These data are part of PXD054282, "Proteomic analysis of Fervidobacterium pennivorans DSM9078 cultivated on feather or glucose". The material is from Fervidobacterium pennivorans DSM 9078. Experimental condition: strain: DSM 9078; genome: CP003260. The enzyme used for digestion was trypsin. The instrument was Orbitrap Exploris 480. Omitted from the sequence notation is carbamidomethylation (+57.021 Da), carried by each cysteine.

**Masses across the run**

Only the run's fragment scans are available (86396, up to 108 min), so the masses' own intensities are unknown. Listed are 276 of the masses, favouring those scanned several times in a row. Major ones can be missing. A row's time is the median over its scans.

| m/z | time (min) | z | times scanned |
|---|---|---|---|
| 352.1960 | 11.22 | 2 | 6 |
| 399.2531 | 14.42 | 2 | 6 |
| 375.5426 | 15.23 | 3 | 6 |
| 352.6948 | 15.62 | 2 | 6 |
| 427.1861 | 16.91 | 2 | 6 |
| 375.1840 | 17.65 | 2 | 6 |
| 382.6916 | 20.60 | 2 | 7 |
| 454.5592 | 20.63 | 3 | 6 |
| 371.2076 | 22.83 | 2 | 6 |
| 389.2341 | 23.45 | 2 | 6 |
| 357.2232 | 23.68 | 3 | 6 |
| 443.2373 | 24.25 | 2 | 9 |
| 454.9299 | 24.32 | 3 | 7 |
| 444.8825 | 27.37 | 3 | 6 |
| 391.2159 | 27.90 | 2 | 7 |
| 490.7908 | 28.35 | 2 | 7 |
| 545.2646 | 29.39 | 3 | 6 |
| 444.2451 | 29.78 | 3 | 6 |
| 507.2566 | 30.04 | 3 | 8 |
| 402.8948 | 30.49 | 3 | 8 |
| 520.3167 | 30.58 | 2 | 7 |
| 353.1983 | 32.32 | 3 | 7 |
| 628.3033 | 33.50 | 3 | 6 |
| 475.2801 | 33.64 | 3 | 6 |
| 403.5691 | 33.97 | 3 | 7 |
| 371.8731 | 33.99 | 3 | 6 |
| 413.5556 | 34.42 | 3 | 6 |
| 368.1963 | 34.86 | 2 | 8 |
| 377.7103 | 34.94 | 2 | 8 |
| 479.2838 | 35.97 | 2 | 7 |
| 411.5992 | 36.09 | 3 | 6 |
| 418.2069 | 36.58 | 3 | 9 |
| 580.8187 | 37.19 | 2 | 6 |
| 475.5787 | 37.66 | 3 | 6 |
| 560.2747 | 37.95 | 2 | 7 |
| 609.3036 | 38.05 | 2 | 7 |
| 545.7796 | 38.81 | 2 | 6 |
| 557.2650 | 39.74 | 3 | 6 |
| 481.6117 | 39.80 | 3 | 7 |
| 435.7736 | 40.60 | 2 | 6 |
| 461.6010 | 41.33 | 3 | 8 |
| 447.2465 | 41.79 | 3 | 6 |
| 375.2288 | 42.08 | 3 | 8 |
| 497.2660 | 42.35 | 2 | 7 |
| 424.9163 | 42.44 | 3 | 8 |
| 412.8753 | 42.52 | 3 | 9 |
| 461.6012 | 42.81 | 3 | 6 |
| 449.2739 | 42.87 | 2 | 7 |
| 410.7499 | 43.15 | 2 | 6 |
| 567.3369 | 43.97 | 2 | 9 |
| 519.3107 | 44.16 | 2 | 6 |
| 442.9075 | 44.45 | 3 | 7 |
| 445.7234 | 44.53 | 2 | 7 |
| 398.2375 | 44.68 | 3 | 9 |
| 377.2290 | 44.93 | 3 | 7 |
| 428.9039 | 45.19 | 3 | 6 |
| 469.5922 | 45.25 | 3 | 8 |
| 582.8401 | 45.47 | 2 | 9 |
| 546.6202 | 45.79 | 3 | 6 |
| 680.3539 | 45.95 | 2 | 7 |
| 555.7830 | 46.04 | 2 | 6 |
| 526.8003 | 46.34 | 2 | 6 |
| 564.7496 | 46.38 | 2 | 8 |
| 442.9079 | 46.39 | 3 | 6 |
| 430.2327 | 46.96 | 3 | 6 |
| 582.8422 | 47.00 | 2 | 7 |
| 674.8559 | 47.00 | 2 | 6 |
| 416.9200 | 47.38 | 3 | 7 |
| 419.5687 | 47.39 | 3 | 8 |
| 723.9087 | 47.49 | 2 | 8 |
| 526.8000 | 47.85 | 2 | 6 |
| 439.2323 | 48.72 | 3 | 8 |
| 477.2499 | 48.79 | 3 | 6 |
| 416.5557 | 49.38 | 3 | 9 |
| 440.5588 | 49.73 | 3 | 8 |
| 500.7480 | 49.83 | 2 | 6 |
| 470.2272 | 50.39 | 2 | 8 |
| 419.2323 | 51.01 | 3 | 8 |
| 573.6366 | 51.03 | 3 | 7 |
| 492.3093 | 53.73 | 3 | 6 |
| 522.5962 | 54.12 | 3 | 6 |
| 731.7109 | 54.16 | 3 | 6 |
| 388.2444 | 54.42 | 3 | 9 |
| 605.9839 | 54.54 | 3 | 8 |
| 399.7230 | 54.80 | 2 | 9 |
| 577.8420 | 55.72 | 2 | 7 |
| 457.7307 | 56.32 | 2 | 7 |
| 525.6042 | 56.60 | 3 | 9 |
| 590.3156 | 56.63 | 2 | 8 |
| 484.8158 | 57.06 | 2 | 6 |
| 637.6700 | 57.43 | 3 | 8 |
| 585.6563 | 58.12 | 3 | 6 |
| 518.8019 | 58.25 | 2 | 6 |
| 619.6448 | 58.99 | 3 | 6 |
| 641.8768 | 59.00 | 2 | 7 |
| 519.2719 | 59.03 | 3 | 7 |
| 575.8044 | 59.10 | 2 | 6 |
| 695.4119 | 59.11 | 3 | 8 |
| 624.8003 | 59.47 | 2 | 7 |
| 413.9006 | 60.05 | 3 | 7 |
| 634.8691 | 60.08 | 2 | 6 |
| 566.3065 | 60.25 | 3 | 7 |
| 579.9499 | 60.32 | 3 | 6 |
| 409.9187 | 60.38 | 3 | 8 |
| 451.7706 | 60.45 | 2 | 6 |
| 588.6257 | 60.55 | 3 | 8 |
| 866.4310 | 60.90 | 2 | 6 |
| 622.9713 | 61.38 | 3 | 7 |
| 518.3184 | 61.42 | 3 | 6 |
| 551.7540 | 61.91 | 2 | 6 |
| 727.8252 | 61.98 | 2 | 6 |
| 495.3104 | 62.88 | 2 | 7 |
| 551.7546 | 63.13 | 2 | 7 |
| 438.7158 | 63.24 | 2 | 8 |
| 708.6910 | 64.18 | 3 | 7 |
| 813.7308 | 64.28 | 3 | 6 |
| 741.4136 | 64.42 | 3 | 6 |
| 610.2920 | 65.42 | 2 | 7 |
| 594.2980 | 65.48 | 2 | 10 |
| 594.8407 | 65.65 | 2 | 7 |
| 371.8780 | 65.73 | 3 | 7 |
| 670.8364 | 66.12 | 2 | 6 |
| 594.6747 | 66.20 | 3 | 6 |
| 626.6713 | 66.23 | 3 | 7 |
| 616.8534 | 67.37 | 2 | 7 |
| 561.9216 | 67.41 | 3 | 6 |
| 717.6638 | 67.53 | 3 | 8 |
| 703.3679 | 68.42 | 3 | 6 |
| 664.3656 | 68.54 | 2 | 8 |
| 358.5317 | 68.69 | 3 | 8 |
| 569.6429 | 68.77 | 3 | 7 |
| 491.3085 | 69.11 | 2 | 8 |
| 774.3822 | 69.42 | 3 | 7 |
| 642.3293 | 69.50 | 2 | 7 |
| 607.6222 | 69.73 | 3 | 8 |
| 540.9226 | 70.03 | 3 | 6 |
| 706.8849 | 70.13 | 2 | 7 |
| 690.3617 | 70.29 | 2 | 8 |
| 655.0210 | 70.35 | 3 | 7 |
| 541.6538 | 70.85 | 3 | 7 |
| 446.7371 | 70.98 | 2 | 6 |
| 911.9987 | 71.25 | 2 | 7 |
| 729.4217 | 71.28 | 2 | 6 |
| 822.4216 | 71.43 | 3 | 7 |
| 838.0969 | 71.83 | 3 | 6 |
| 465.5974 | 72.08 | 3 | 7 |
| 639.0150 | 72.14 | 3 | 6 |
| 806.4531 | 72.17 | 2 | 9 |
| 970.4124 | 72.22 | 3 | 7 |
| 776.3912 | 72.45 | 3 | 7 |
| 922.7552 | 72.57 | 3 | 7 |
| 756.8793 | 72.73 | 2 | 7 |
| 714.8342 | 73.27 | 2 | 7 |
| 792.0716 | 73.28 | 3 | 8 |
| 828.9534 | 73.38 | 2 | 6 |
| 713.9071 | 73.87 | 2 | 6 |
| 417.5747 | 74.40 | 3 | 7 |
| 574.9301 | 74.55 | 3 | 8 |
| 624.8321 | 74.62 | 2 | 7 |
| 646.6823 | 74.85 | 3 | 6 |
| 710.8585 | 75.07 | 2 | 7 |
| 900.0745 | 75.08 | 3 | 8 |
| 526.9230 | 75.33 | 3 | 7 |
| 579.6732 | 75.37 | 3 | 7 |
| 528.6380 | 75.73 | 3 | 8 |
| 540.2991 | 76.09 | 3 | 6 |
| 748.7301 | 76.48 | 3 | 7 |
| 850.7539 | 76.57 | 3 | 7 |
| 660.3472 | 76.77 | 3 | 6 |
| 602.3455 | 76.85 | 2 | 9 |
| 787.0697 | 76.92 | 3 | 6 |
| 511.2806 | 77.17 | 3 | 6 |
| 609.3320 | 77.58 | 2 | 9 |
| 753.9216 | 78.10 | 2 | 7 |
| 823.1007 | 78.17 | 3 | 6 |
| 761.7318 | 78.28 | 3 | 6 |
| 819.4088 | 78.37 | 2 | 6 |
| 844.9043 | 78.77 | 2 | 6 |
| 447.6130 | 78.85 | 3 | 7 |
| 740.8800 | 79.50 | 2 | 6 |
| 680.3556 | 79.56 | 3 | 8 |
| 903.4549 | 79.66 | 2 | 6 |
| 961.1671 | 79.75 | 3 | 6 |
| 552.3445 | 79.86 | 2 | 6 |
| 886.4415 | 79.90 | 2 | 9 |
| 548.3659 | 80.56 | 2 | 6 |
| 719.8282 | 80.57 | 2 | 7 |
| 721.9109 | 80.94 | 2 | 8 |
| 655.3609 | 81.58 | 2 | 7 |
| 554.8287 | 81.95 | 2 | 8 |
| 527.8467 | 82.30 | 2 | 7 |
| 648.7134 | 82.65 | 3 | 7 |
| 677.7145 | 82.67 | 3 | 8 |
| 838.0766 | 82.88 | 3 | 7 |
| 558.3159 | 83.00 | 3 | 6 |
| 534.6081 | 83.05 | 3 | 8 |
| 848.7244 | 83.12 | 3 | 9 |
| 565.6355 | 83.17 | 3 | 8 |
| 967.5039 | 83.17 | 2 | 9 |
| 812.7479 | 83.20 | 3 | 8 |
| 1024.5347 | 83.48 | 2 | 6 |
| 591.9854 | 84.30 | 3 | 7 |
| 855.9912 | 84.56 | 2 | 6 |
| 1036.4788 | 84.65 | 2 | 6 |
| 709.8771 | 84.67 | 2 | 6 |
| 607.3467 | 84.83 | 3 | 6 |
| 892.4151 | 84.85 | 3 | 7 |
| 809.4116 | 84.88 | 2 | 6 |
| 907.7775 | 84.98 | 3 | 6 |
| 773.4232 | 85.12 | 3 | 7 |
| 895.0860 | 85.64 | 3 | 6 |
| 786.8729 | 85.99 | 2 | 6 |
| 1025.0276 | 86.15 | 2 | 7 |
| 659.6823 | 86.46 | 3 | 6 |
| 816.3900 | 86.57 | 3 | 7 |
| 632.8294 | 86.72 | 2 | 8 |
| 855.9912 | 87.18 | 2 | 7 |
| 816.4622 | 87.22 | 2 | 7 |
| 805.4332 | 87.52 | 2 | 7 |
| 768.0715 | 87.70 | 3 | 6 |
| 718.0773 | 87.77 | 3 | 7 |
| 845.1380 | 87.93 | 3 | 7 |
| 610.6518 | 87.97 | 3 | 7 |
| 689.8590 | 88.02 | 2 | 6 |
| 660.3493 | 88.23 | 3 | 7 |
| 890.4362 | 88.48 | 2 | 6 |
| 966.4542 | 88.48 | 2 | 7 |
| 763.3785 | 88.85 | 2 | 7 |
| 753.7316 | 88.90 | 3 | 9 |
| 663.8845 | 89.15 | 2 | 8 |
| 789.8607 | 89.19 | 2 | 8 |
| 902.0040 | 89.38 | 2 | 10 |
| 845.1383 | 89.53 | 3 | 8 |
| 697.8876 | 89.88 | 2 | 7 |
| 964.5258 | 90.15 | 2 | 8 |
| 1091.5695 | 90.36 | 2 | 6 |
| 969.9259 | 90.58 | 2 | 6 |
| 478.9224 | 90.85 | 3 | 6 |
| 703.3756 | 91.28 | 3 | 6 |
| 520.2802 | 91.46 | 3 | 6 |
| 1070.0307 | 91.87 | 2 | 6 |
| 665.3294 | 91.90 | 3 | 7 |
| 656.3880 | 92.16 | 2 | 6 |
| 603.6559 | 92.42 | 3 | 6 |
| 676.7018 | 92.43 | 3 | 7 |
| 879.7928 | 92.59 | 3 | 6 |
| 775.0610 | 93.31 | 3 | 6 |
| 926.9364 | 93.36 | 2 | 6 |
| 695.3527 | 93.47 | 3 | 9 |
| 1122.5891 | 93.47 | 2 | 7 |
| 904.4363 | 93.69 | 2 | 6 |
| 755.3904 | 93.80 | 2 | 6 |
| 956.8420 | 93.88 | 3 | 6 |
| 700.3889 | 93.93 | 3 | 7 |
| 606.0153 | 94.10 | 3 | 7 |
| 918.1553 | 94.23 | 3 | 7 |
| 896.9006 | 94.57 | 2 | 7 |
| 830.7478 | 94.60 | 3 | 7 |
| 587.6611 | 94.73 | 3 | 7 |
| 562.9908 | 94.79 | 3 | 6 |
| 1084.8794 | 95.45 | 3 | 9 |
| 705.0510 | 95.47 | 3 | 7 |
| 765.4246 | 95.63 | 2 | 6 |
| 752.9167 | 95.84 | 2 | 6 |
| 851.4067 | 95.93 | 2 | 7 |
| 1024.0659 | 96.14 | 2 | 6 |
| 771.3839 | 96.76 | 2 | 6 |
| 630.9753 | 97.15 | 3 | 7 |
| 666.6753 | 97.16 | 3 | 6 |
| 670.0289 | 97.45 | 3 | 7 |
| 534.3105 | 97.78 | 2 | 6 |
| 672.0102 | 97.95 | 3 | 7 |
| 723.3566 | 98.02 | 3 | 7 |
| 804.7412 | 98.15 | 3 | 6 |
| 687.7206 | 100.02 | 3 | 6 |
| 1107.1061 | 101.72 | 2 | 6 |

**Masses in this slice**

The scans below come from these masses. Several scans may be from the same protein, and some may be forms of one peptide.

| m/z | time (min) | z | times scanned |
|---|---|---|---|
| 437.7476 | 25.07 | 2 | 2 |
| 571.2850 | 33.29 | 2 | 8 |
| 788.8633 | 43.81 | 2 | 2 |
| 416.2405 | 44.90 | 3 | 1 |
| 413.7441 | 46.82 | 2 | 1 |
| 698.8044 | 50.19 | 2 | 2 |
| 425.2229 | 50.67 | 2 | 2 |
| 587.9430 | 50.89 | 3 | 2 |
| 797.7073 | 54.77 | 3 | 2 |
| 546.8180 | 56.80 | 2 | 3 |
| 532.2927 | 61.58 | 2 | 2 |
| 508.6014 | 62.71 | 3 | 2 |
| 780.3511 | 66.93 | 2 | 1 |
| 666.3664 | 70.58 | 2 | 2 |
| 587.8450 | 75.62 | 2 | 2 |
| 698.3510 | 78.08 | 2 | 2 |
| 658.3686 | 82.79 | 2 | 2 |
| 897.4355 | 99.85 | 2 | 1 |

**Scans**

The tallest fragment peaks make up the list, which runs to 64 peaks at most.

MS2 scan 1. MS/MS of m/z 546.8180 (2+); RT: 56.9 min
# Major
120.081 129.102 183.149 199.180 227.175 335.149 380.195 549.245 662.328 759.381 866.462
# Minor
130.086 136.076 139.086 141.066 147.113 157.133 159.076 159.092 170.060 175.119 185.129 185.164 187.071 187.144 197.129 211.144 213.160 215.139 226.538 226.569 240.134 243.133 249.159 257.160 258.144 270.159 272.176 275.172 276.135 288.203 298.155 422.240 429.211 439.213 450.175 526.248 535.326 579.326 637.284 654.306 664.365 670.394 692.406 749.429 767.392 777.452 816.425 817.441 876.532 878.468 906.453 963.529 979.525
Sequence: LLVLQSYEK
ID confidence: near certain, 99%
Could also be: -
Source protein: Reverse gyrase (rgy, H9UDK4)
Peak assignments: 129.102: y1-H2O | 130.086: y1-NH3 | 136.076: Imm-Y | 147.113: y1 | 199.180: a2 | 227.175: b2 | 258.144: y2-H2O | 439.213: y3 | 526.248: y4 | 637.284: y5-NH3 | 654.306: y5 | 767.392: y6 | 866.462: y7
Another precursor seems to contribute: KWIEIFQK, 2+, precursor 546.32. Ions: 275.172: y2 | 422.240: y3 | 535.326: y4 | 664.365: y5 | 670.394: b5 | 777.452: y6 | 963.529: y7

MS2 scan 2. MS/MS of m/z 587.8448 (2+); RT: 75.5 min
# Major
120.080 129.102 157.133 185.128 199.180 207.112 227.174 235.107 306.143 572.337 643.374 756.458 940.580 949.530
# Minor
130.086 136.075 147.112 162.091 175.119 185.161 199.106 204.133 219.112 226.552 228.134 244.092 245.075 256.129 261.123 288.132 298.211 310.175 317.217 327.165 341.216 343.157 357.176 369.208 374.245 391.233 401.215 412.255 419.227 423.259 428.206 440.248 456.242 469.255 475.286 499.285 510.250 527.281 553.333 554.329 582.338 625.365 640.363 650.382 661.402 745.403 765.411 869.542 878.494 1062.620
Sequence: SFALLAPTGIGK
ID confidence: near certain, 99%
Could also be: -
Source protein: Reverse gyrase (rgy, H9UDK4)
Peak assignments: 120.080: Imm-F | 129.102: y1-H2O | 130.086: y1-NH3 | 147.112: y1 | 157.133: int AL-CO | 185.128: int AL | 199.106: int PT | 199.180: int LL-CO | 204.133: y2 | 207.112: a2 | 219.112: int FA | 227.174: int LL | 228.134: int GIG | 235.107: b2 | 256.129: int PTG | 288.132: b3-H2O | 298.211: int ALL | 306.143: b3 | 317.217: y3 | 327.165: int APTG | 391.233: a4 | 401.215: b4-H2O | 419.227: b4 | 475.286: y5 | 554.329: y6-H2O | 572.337: y6 | 625.365: y7-H2O | 643.374: y7 | 756.458: y8 | 869.542: y9 | 940.580: y10

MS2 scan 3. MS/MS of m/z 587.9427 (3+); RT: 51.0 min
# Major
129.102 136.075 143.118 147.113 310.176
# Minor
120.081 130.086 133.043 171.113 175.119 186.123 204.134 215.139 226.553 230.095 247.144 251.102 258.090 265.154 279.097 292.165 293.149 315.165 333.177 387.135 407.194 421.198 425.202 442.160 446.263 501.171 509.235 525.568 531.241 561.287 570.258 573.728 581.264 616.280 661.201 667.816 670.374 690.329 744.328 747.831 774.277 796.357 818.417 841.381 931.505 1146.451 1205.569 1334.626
Sequence: GLPCENCLKEDIEGK
ID confidence: near certain, 99%
Could also be: -
Source protein: Reverse gyrase (rgy, H9UDK4)
Peak assignments: 129.102: y1-H2O | 130.086: y1-NH3 | 133.043: Imm-C(cam) | 143.118: a2 | 147.113: y1 | 171.113: b2 | 186.123: y2-H2O | 204.134: y2 | 315.165: y3-H2O | 333.177: y3 | 387.135: int PCE | 446.263: y4 | 531.241: y13+++ | 561.287: y5 | 661.201: int PCENC | 667.816: y11++ | 690.329: y6 | 747.831: y12++ | 796.357: y13++ | 818.417: y7 | 931.505: y8 | 1334.626: y11
Another precursor seems to contribute: KLEELGYSPYNYER, 3+, precursor 587.62. Ions: 175.119: y1 | 581.264: y4 | 670.374: b6 | 744.328: y5 | 841.381: y6

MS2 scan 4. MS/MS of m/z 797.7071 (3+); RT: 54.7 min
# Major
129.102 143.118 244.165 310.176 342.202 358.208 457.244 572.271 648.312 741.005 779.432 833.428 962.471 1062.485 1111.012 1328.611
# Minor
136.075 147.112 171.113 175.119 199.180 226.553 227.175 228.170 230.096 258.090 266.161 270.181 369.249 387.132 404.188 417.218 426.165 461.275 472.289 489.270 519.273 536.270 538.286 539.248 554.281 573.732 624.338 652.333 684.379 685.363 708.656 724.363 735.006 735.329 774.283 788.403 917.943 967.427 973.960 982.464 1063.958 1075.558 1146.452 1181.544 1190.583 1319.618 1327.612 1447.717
Relative to scan 3, the neutral mass is about 629.29 Da heavier. Recurring here: scan 3's b2. Moved by the same mass: that scan's y2 to 833.428 (y7 here), y3 to 962.471 (y8 here), y4 to 1075.558 (y9 here), y5 to 1190.583 (y10 here), y6 to 1319.618 (y11 here).
Sequence: GLPCENCLKEDIEGKEALCR
ID confidence: near certain, 99%
Could also be: -
Source protein: Reverse gyrase (rgy, H9UDK4)
Peak assignments: 143.118: a2 | 171.113: b2 | 175.119: y1 | 387.132: int PCE | 417.218: y7++ | 519.273: y4 | 538.286: y9++ | 648.312: y5 | 708.656: y17+++ | 724.363: y12++ | 741.005: y18+++ | 833.428: y7 | 917.943: y15++ | 962.471: y8 | 982.464: y16++ | 1062.485: y17++ | 1075.558: y9 | 1111.012: y18++ | 1190.583: y10 | 1319.618: y11 | 1447.717: y12

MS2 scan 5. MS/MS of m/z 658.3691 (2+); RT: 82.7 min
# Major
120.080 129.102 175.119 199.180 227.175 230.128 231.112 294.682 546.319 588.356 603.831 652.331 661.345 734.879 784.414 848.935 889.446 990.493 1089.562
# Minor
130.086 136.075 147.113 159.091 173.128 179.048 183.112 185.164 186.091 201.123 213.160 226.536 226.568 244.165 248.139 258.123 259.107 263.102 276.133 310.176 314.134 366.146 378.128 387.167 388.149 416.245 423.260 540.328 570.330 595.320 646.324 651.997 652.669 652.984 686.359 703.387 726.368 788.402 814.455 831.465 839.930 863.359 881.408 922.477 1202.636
Sequence: ILVTTSMFLYK
ID confidence: near certain, 99%
Could also be: -
Source protein: Reverse gyrase (rgy, H9UDK4)
Peak assignments: 120.080: Imm-F | 129.102: y1-H2O | 130.086: y1-NH3 | 136.075: Imm-Y | 147.113: y1 | 199.180: a2 | 227.175: b2 | 310.176: y2 | 366.146: int SMF | 423.260: y3 | 570.330: y4 | 788.402: y6 | 889.446: y7 | 990.493: y8 | 1089.562: y9 | 1202.636: y10

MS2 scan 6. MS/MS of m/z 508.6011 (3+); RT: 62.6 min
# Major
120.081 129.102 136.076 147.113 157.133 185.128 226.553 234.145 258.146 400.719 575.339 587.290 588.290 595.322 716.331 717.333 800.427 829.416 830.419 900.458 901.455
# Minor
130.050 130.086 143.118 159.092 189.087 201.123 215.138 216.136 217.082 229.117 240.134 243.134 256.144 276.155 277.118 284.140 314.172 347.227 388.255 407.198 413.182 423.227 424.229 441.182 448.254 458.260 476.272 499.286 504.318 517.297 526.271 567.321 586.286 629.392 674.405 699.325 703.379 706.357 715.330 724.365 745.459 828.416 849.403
Sequence: KYVGFEPWELQK
ID confidence: near certain, 99%
Could also be: -
Source protein: Reverse gyrase (rgy, H9UDK4)
Peak assignments: 120.081: Imm-F | 129.102: y1-H2O | 130.086: y1-NH3 | 136.076: Imm-Y | 147.113: y1 | 159.092: Imm-W | 258.146: y2-NH3 | 388.255: y3 | 400.719: y6++ | 413.182: int EPW | 448.254: b4 | 499.286: y4-H2O | 517.297: y4 | 595.322: b5 | 703.379: y5 | 706.357: b6-H2O | 724.365: b6 | 800.427: y6

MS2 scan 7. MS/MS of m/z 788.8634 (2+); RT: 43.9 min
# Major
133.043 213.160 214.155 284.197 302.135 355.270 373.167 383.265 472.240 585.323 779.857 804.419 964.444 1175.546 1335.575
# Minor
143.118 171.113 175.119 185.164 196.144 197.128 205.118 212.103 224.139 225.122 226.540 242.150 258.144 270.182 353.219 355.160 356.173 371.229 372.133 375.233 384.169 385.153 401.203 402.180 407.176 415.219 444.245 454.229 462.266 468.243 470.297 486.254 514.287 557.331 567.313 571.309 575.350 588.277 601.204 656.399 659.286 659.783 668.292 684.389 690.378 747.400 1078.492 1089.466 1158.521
Sequence: QLCPNCGGDISSIR
ID confidence: near certain, 99%
Could also be: -
Source protein: Reverse gyrase (rgy, H9UDK4)
Peak assignments: 133.043: Imm-C(cam) | 175.119: y1 | 212.103: int PN | 214.155: a2 | 224.139: b2-H2O | 225.122: b2-NH3 | 242.150: b2 | 372.133: int CPN | 375.233: y3 | 384.169: b3-H2O | 385.153: b3-NH3 | 402.180: b3 | 462.266: y4 | 575.350: y5 | 588.277: y11++ | 601.204: int PNCGGD | 659.286: y12-H2O++ | 659.783: y12-NH3++ | 668.292: y12++ | 690.378: y6 | 747.400: y7 | 779.857: prec-H2O++ | 804.419: y8 | 964.444: y9 | 1078.492: y10 | 1158.521: y11-NH3 | 1175.546: y11 | 1335.575: y12

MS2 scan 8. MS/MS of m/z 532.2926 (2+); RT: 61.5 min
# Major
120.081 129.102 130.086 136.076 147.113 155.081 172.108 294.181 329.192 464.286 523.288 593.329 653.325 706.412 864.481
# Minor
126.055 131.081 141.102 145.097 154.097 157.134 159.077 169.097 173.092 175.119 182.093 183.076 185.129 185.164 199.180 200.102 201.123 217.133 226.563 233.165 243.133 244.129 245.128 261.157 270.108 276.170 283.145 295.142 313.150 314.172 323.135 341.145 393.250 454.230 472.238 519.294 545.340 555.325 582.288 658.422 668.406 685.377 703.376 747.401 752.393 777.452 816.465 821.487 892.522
Sequence: QASALEAVFK
ID confidence: near certain, 99%
Could also be: -
Source protein: Reverse gyrase (rgy, H9UDK4)
Peak assignments: 120.081: Imm-F | 129.102: y1-H2O | 130.086: y1-NH3 | 131.081: int AS-CO | 147.113: y1 | 157.134: int AL-CO | 159.077: int AS | 172.108: a2 | 182.093: b2-H2O | 183.076: b2-NH3 | 185.129: int AL | 200.102: b2 | 243.133: int LE | 270.108: b3-NH3 | 276.170: y2-H2O | 294.181: y2 | 314.172: int ALE | 341.145: b4-NH3 | 393.250: y3 | 454.230: b5-NH3 | 464.286: y4 | 523.288: prec-H2O++ | 582.288: b6-H2O | 593.329: y5 | 653.325: b7-H2O | 706.412: y6 | 752.393: b8-H2O | 777.452: y7 | 864.481: y8

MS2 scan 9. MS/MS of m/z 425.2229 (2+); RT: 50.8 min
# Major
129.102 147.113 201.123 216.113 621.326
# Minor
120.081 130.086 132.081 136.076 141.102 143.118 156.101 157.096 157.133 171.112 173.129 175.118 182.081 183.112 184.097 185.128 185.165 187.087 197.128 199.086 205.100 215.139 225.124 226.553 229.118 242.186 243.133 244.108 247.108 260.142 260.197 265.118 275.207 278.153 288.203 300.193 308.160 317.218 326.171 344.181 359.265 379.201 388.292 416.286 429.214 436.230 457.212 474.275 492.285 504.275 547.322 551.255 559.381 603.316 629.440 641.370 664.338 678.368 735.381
Sequence: DIELTMK
ID confidence: near certain, 99%
Could also be: -
Source protein: Reverse gyrase (rgy, H9UDK4)
Peak assignments: 129.102: y1-H2O | 130.086: y1-NH3 | 147.113: y1 | 197.128: int LT-H2O | 201.123: a2 | 215.139: int LT | 225.124: int IE-H2O | 229.118: b2 | 243.133: int IE | 260.142: y2-H2O | 278.153: y2 | 326.171: int ELT-H2O | 344.181: int ELT | 379.201: y3 | 474.275: y4-H2O | 492.285: y4 | 603.316: y5-H2O | 621.326: y5

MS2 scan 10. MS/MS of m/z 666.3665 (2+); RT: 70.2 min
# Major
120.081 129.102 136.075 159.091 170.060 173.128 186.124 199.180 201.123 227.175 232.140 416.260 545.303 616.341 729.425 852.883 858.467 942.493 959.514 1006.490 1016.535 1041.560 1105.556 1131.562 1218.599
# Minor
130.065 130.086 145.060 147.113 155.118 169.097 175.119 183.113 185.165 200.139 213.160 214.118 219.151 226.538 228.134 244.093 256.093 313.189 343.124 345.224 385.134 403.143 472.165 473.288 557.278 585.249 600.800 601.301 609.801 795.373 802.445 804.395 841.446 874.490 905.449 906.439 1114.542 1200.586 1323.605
Compared with scan 5, this peptide measures about 15.99 Da heavier. Recurring here: that scan's b2 and y1. Moved by the same mass: that scan's y6 to 804.395, y7 to 905.449, y8 to 1006.490, y9 to 1105.556.
Sequence: ILVTTSM(+15.99)FLYK
ID confidence: near certain, 99%
Could also be: -
Source protein: Reverse gyrase (rgy, H9UDK4)
Peak assignments: 120.081: Imm-F | 129.102: y1-H2O | 130.086: y1-NH3 | 136.075: Imm-Y | 147.113: y1 | 199.180: a2 | 227.175: b2 | 804.395: y6 | 841.446: y7-CH4SO | 905.449: y7 | 942.493: y8-CH4SO | 1006.490: y8 | 1041.560: y9-CH4SO | 1105.556: y9

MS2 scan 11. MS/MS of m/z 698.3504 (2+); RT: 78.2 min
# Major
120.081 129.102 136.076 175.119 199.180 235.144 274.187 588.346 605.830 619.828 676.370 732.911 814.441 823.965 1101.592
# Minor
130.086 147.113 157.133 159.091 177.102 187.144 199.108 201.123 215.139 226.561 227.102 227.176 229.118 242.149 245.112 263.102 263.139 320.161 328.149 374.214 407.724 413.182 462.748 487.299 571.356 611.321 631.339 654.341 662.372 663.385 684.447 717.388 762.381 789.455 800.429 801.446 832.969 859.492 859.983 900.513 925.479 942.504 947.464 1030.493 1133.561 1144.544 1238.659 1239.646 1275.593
Relative to scan 6, this peptide measures about 128.10 Da lighter. Shared peaks include that scan's y1 and y6. Shifted by that mass: scan 6's b4 to 320.161 (b3 here).
Sequence: YVGFEPWELQK
ID confidence: very likely, 90%
Could also be: -
Source protein: Reverse gyrase (rgy, H9UDK4)
Peak assignments: 120.081: Imm-F | 129.102: y1-H2O | 130.086: y1-NH3 | 136.076: Imm-Y | 147.113: y1 | 159.091: Imm-W | 235.144: a2 | 263.139: b2 | 320.161: b3 | 800.429: y6 | 1133.561: y9

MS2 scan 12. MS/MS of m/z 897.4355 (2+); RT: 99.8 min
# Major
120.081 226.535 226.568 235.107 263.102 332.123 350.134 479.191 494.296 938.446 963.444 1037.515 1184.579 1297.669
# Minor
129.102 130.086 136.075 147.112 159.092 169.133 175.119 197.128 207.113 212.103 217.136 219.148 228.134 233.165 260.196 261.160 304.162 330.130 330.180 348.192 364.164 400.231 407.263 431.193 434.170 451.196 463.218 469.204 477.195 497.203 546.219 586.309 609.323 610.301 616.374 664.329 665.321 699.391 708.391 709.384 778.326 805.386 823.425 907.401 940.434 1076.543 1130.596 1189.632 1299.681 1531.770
Sequence: DFSFIFVDDVDSFLK
ID confidence: near certain, 99%
Could also be: -
Source protein: Reverse gyrase (rgy, H9UDK4)
Peak assignments: 120.081: Imm-F | 129.102: y1-H2O | 130.086: y1-NH3 | 147.112: y1 | 233.165: int FI-CO | 235.107: a2 | 260.196: y2 | 261.160: int FI | 263.102: b2 | 330.130: int VDD | 330.180: int SFI-H2O | 332.123: b3-H2O | 348.192: int SFI | 350.134: b3 | 407.263: y3 | 463.218: int DSFL | 469.204: a4 | 477.195: int FVDD | 479.191: b4-H2O | 494.296: y4 | 497.203: b4 | 609.323: y5 | 708.391: y6 | 823.425: y7 | 938.446: y8 | 1037.515: y9 | 1184.579: y10 | 1297.669: y11 | 1531.770: y13

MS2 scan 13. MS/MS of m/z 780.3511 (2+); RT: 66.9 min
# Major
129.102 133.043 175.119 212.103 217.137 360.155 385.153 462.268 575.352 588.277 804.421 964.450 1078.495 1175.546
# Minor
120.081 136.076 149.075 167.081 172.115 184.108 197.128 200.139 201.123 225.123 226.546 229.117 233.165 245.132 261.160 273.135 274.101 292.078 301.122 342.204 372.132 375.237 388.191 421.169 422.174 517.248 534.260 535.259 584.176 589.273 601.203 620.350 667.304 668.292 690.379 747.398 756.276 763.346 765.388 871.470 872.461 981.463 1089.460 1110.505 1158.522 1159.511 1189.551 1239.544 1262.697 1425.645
Against scan 7, this peptide measures about 17.02 Da lighter. Shared peaks include scan 7's y6, y7, y8, y9, y10, y11, y11++ and y12++. Moved by the same mass: that scan's b2 to 225.123, b3 to 385.153.
Sequence: (-17.03)-QLCPNCGGDISSIR
ID confidence: near certain, 99%
Could also be: -
Source protein: Reverse gyrase (rgy, H9UDK4)
Peak assignments: 133.043: Imm-C(cam) | 175.119: y1 | 184.108: int PN-CO | 197.128: a2 | 201.123: int IS | 212.103: int PN | 225.123: b2 | 229.117: int DI | 372.132: int CPN | 375.237: y3 | 385.153: b3 | 462.268: y4 | 575.352: y5 | 588.277: y11++ | 601.203: int PNCGGD | 668.292: y12++ | 690.379: y6 | 747.398: y7 | 756.276: b6 | 804.421: y8 | 964.450: y9 | 1078.495: y10 | 1158.522: y11-NH3 | 1175.546: y11

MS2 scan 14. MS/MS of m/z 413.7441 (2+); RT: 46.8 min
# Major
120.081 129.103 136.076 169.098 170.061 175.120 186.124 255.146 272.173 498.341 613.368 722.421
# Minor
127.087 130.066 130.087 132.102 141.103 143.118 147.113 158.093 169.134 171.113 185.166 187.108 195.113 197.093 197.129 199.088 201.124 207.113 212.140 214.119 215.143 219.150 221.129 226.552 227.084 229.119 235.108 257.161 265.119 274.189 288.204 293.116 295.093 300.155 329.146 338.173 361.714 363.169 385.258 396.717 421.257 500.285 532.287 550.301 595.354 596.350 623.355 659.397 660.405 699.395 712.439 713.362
Sequence: NVDLIPR
ID confidence: near certain, 99%
Could also be: -
Source protein: Reverse gyrase (rgy, H9UDK4)
Peak assignments: 158.093: y1-NH3 | 175.120: y1 | 186.124: a2 | 197.093: b2-NH3 | 201.124: int DL-CO | 214.119: b2 | 229.119: int DL | 255.146: y2-NH3 | 272.173: y2 | 329.146: b3 | 385.258: y3 | 498.341: y4 | 595.354: y5-H2O | 613.368: y5 | 712.439: y6

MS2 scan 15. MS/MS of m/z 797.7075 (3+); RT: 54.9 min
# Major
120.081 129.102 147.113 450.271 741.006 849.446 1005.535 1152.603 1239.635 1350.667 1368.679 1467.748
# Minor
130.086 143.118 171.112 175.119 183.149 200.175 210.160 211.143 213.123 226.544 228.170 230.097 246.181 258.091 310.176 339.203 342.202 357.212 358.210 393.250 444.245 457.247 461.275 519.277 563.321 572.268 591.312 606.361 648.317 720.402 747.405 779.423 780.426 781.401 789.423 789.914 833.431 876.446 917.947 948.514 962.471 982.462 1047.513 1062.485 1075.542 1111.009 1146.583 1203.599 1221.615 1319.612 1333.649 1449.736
Same precursor as scan 4 and at about the same time. Shared peaks include that scan's y8, y9, y11, y15++, y16++, y17++, y18++ and y18+++.
Sequence: GLPCENCLKEDIEGKEALCR
ID confidence: very likely, 90%
Could also be: -
Source protein: Reverse gyrase (rgy, H9UDK4)
Peak assignments: 143.118: a2 | 171.112: b2 | 175.119: y1 | 519.277: y4 | 648.317: y5 | 741.006: y18+++ | 833.431: y7 | 917.947: y15++ | 962.471: y8 | 982.462: y16++ | 1062.485: y17++ | 1075.542: y9 | 1111.009: y18++ | 1319.612: y11

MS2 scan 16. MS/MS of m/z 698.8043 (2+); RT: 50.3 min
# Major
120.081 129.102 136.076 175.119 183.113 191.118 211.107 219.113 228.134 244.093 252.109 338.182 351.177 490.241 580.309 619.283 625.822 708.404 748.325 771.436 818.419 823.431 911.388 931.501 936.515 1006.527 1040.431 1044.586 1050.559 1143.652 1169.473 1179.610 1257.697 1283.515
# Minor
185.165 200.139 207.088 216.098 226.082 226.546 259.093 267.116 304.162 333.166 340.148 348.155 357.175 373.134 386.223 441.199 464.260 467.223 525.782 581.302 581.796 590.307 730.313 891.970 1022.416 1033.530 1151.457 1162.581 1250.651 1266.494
Sequence: LNEEYEEWER
ID confidence: near certain, 99%
Could also be: -
Source protein: Reverse gyrase (rgy, H9UDK4)
Peak assignments: 136.076: Imm-Y | 175.119: y1 | 200.139: a2 | 211.107: b2-NH3 | 228.134: b2 | 304.162: y2 | 340.148: b3-NH3 | 357.175: b3 | 373.134: int NEE | 490.241: y3 | 619.283: y4 | 730.313: y5-H2O | 748.325: y5 | 911.388: y6 | 1022.416: y7-H2O | 1040.431: y7 | 1151.457: y8-H2O | 1169.473: y8 | 1266.494: y9-NH3 | 1283.515: y9

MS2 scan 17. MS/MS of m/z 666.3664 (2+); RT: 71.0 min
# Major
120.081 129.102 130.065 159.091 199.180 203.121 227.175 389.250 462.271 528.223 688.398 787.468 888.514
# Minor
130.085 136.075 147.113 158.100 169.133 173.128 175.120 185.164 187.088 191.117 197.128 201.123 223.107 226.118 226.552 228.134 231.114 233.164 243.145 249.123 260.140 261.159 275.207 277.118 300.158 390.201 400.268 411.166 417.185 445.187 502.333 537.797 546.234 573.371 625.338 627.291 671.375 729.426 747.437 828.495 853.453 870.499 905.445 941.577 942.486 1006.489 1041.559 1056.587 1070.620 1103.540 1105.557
Same precursor as scan 10. The peaks in common include that scan's b2, y1, y7, y8 and y9.
Sequence: ILVTTSM(+15.99)FLYK
ID confidence: very likely, 90%
Could also be: -
Source protein: Reverse gyrase (rgy, H9UDK4)
Peak assignments: 120.081: Imm-F | 129.102: y1-H2O | 130.085: y1-NH3 | 136.075: Imm-Y | 147.113: y1 | 199.180: a2 | 227.175: b2 | 905.445: y7 | 942.486: y8-CH4SO | 1006.489: y8 | 1041.559: y9-CH4SO | 1105.557: y9

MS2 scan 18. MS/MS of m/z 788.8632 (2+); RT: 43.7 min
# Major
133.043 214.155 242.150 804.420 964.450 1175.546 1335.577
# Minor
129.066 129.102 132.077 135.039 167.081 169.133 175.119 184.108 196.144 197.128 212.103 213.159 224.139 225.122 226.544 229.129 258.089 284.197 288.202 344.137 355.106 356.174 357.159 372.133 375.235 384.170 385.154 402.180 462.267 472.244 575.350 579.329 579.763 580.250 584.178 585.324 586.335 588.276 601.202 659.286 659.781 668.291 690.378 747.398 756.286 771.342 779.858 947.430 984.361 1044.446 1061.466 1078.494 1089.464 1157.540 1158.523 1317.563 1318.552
The same precursor as scan 7 and at about the same time. Recurring here: that scan's y7, y8, y9, y10, y11, y11++, y12 and y12++.
Sequence: QLCPNCGGDISSIR
ID confidence: near certain, 99%
Could also be: -
Source protein: Reverse gyrase (rgy, H9UDK4)
Peak assignments: 133.043: Imm-C(cam) | 175.119: y1 | 184.108: int PN-CO | 212.103: int PN | 214.155: a2 | 224.139: b2-H2O | 225.122: b2-NH3 | 242.150: b2 | 258.089: int CP | 288.202: y2 | 372.133: int CPN | 375.235: y3 | 384.170: b3-H2O | 385.154: b3-NH3 | 402.180: b3 | 462.267: y4 | 575.350: y5 | 579.763: y11-NH3++ | 588.276: y11++ | 601.202: int PNCGGD | 659.286: y12-H2O++ | 659.781: y12-NH3++ | 668.291: y12++ | 690.378: y6 | 747.398: y7 | 756.286: b6-NH3 | 779.858: prec-H2O++ | 804.420: y8 | 947.430: y9-NH3 | 964.450: y9 | 984.361: b9-H2O | 1061.466: y10-NH3 | 1078.494: y10 | 1157.540: y11-H2O | 1158.523: y11-NH3 | 1175.546: y11 | 1317.563: y12-H2O | 1318.552: y12-NH3 | 1335.577: y12

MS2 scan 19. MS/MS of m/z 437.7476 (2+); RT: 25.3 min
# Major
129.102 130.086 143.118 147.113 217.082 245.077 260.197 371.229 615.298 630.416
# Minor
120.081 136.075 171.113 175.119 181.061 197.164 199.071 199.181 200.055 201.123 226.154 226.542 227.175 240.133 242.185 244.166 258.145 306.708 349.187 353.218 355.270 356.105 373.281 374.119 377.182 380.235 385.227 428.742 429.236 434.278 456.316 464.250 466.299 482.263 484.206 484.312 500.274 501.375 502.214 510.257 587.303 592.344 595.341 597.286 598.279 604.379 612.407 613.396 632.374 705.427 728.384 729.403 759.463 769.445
Sequence: DEKEIIK
ID confidence: very likely, 85%
Could also be: DEEKIIK, long shot, 15%
The order of two neighbouring residues is in doubt.
Source protein: Uncharacterized protein (ENT78_03850, A0A7V4KCG4)
Peak assignments for the first candidate: 129.102: y1-H2O | 130.086: y1-NH3 | 147.113: y1 | 199.181: int II-CO | 217.082: a2 | 227.175: int II | 240.133: int EK-H2O | 242.185: y2-H2O | 245.077: b2 | 258.145: int EK | 260.197: y2 | 306.708: y5-H2O++ | 355.270: y3-H2O | 371.229: y6-H2O++ | 373.281: y3 | 380.235: y6++ | 428.742: prec-H2O++ | 429.236: prec-NH3++ | 484.206: b4-H2O | 484.312: y4-H2O | 500.274: int EKEI | 502.214: b4 | 587.303: a5 | 597.286: b5-H2O | 612.407: y5-H2O | 613.396: y5-NH3 | 615.298: b5 | 630.416: y5 | 728.384: b6 | 759.463: y6
Another precursor seems to contribute: GLIKGYPK, 2+, precursor 438.27. Ions: 171.113: b2 | 244.166: y2 | 464.250: y4 | 592.344: y5 | 632.374: b6 | 705.427: y6

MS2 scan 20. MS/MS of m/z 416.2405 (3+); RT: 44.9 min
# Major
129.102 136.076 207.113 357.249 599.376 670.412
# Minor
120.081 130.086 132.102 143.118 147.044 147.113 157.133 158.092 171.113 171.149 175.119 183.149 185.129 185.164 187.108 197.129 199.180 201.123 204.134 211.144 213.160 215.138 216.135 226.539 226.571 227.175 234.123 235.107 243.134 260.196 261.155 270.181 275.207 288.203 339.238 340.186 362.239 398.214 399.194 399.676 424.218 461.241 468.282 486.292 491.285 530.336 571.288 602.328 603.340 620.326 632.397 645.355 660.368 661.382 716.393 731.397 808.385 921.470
Sequence: LLVIGMEESKK
ID confidence: very likely, 90%
Could also be: -
Source protein: Reverse gyrase (rgy, H9UDK4)
Peak assignments: 129.102: y1-H2O | 130.086: y1-NH3 | 147.113: y1 | 199.180: a2 | 227.175: b2 | 275.207: y2 | 362.239: y3 | 461.241: y8++ | 491.285: y4 | 620.326: y5 | 808.385: y7 | 921.470: y8

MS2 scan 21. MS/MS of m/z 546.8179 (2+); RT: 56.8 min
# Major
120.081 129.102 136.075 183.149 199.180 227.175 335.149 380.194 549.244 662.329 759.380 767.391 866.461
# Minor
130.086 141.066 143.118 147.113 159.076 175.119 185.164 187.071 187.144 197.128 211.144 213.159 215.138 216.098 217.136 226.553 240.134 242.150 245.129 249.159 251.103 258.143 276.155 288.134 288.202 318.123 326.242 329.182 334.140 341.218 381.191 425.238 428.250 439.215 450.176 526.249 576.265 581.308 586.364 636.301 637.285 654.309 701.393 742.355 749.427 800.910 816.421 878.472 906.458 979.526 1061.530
Same precursor as scan 1 and at about the same time. Recurring here: scan 1's b2, y1, y3, y4, y5, y6 and y7.
Sequence: LLVLQSYEK
ID confidence: near certain, 99%
Could also be: -
Source protein: Reverse gyrase (rgy, H9UDK4)
Peak assignments: 129.102: y1-H2O | 130.086: y1-NH3 | 136.075: Imm-Y | 147.113: y1 | 199.180: a2 | 227.175: b2 | 258.143: y2-H2O | 276.155: y2 | 326.242: b3 | 329.182: int LQS | 341.218: int VLQ | 428.250: int VLQS | 439.215: y3 | 526.249: y4 | 636.301: y5-H2O | 637.285: y5-NH3 | 654.309: y5 | 767.391: y6 | 866.461: y7

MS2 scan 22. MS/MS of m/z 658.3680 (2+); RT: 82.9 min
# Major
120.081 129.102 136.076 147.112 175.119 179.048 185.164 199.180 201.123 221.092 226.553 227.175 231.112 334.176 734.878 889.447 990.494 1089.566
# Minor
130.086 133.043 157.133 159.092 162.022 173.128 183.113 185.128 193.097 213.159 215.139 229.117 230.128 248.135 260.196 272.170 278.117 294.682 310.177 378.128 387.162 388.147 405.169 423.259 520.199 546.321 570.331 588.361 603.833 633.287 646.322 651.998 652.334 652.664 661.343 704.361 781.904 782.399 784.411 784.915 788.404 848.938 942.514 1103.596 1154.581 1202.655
The same precursor as scan 5 and at about the same time. Shared peaks include that scan's y2, y3, y4, y6, y7, y8, y9 and y10.
Sequence: ILVTTSMFLYK
ID confidence: near certain, 99%
Could also be: -
Source protein: Reverse gyrase (rgy, H9UDK4)
Peak assignments: 120.081: Imm-F | 129.102: y1-H2O | 130.086: y1-NH3 | 136.076: Imm-Y | 147.112: y1 | 199.180: a2 | 227.175: b2 | 310.177: y2 | 423.259: y3 | 570.331: y4 | 788.404: y6 | 889.447: y7 | 990.494: y8 | 1089.566: y9 | 1202.655: y10

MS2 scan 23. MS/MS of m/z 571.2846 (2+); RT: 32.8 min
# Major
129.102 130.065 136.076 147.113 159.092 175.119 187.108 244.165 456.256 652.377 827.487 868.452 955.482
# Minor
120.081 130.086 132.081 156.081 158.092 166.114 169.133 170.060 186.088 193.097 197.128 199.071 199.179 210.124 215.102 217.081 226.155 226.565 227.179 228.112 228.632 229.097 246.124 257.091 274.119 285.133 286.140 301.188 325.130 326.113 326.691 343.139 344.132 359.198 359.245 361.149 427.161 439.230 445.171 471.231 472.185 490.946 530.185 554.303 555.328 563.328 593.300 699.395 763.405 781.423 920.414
Sequence: unassigned

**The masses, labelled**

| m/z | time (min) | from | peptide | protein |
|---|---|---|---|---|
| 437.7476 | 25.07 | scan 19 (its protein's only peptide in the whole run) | DEKEIIK | Uncharacterized protein (A0A7V4KCG4) (rests on one peptide) |
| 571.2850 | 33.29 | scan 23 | unlabelled | - |
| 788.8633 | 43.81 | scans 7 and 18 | QLCPNCGGDISSIR | rgy |
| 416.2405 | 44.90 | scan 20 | LLVIGMEESKK | rgy |
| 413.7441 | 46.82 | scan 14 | NVDLIPR | rgy |
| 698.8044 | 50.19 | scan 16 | LNEEYEEWER | rgy |
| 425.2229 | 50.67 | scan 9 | DIELTMK | rgy |
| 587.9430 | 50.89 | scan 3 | GLPCENCLKEDIEGK | rgy |
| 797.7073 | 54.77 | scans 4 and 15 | GLPCENCLKEDIEGKEALCR | rgy |
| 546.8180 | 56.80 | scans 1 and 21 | LLVLQSYEK | rgy |
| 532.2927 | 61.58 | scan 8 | QASALEAVFK | rgy |
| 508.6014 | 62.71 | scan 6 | KYVGFEPWELQK | rgy |
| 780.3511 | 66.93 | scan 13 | (-17.03)-QLCPNCGGDISSIR | rgy |
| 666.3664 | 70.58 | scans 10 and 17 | ILVTTSM(+15.99)FLYK | rgy |
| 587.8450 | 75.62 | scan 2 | SFALLAPTGIGK | rgy |
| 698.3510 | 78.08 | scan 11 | YVGFEPWELQK | rgy |
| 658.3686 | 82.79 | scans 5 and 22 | ILVTTSMFLYK | rgy |
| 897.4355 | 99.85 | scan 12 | DFSFIFVDDVDSFLK | rgy |

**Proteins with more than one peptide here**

- Scans 1, 2, 3, 4, 5, 6, 7, 8, 9, 10, 11, 12, 13, 14, 15, 16, 17, 18, 20, 21 and 22: 14 peptides of Reverse gyrase (rgy, H9UDK4). These scans cover residues 7-30, 34-53, 66-75, 79-90, 101-112, 138-146, 156-166, 182-214 and 232-238 of its 1146 residues.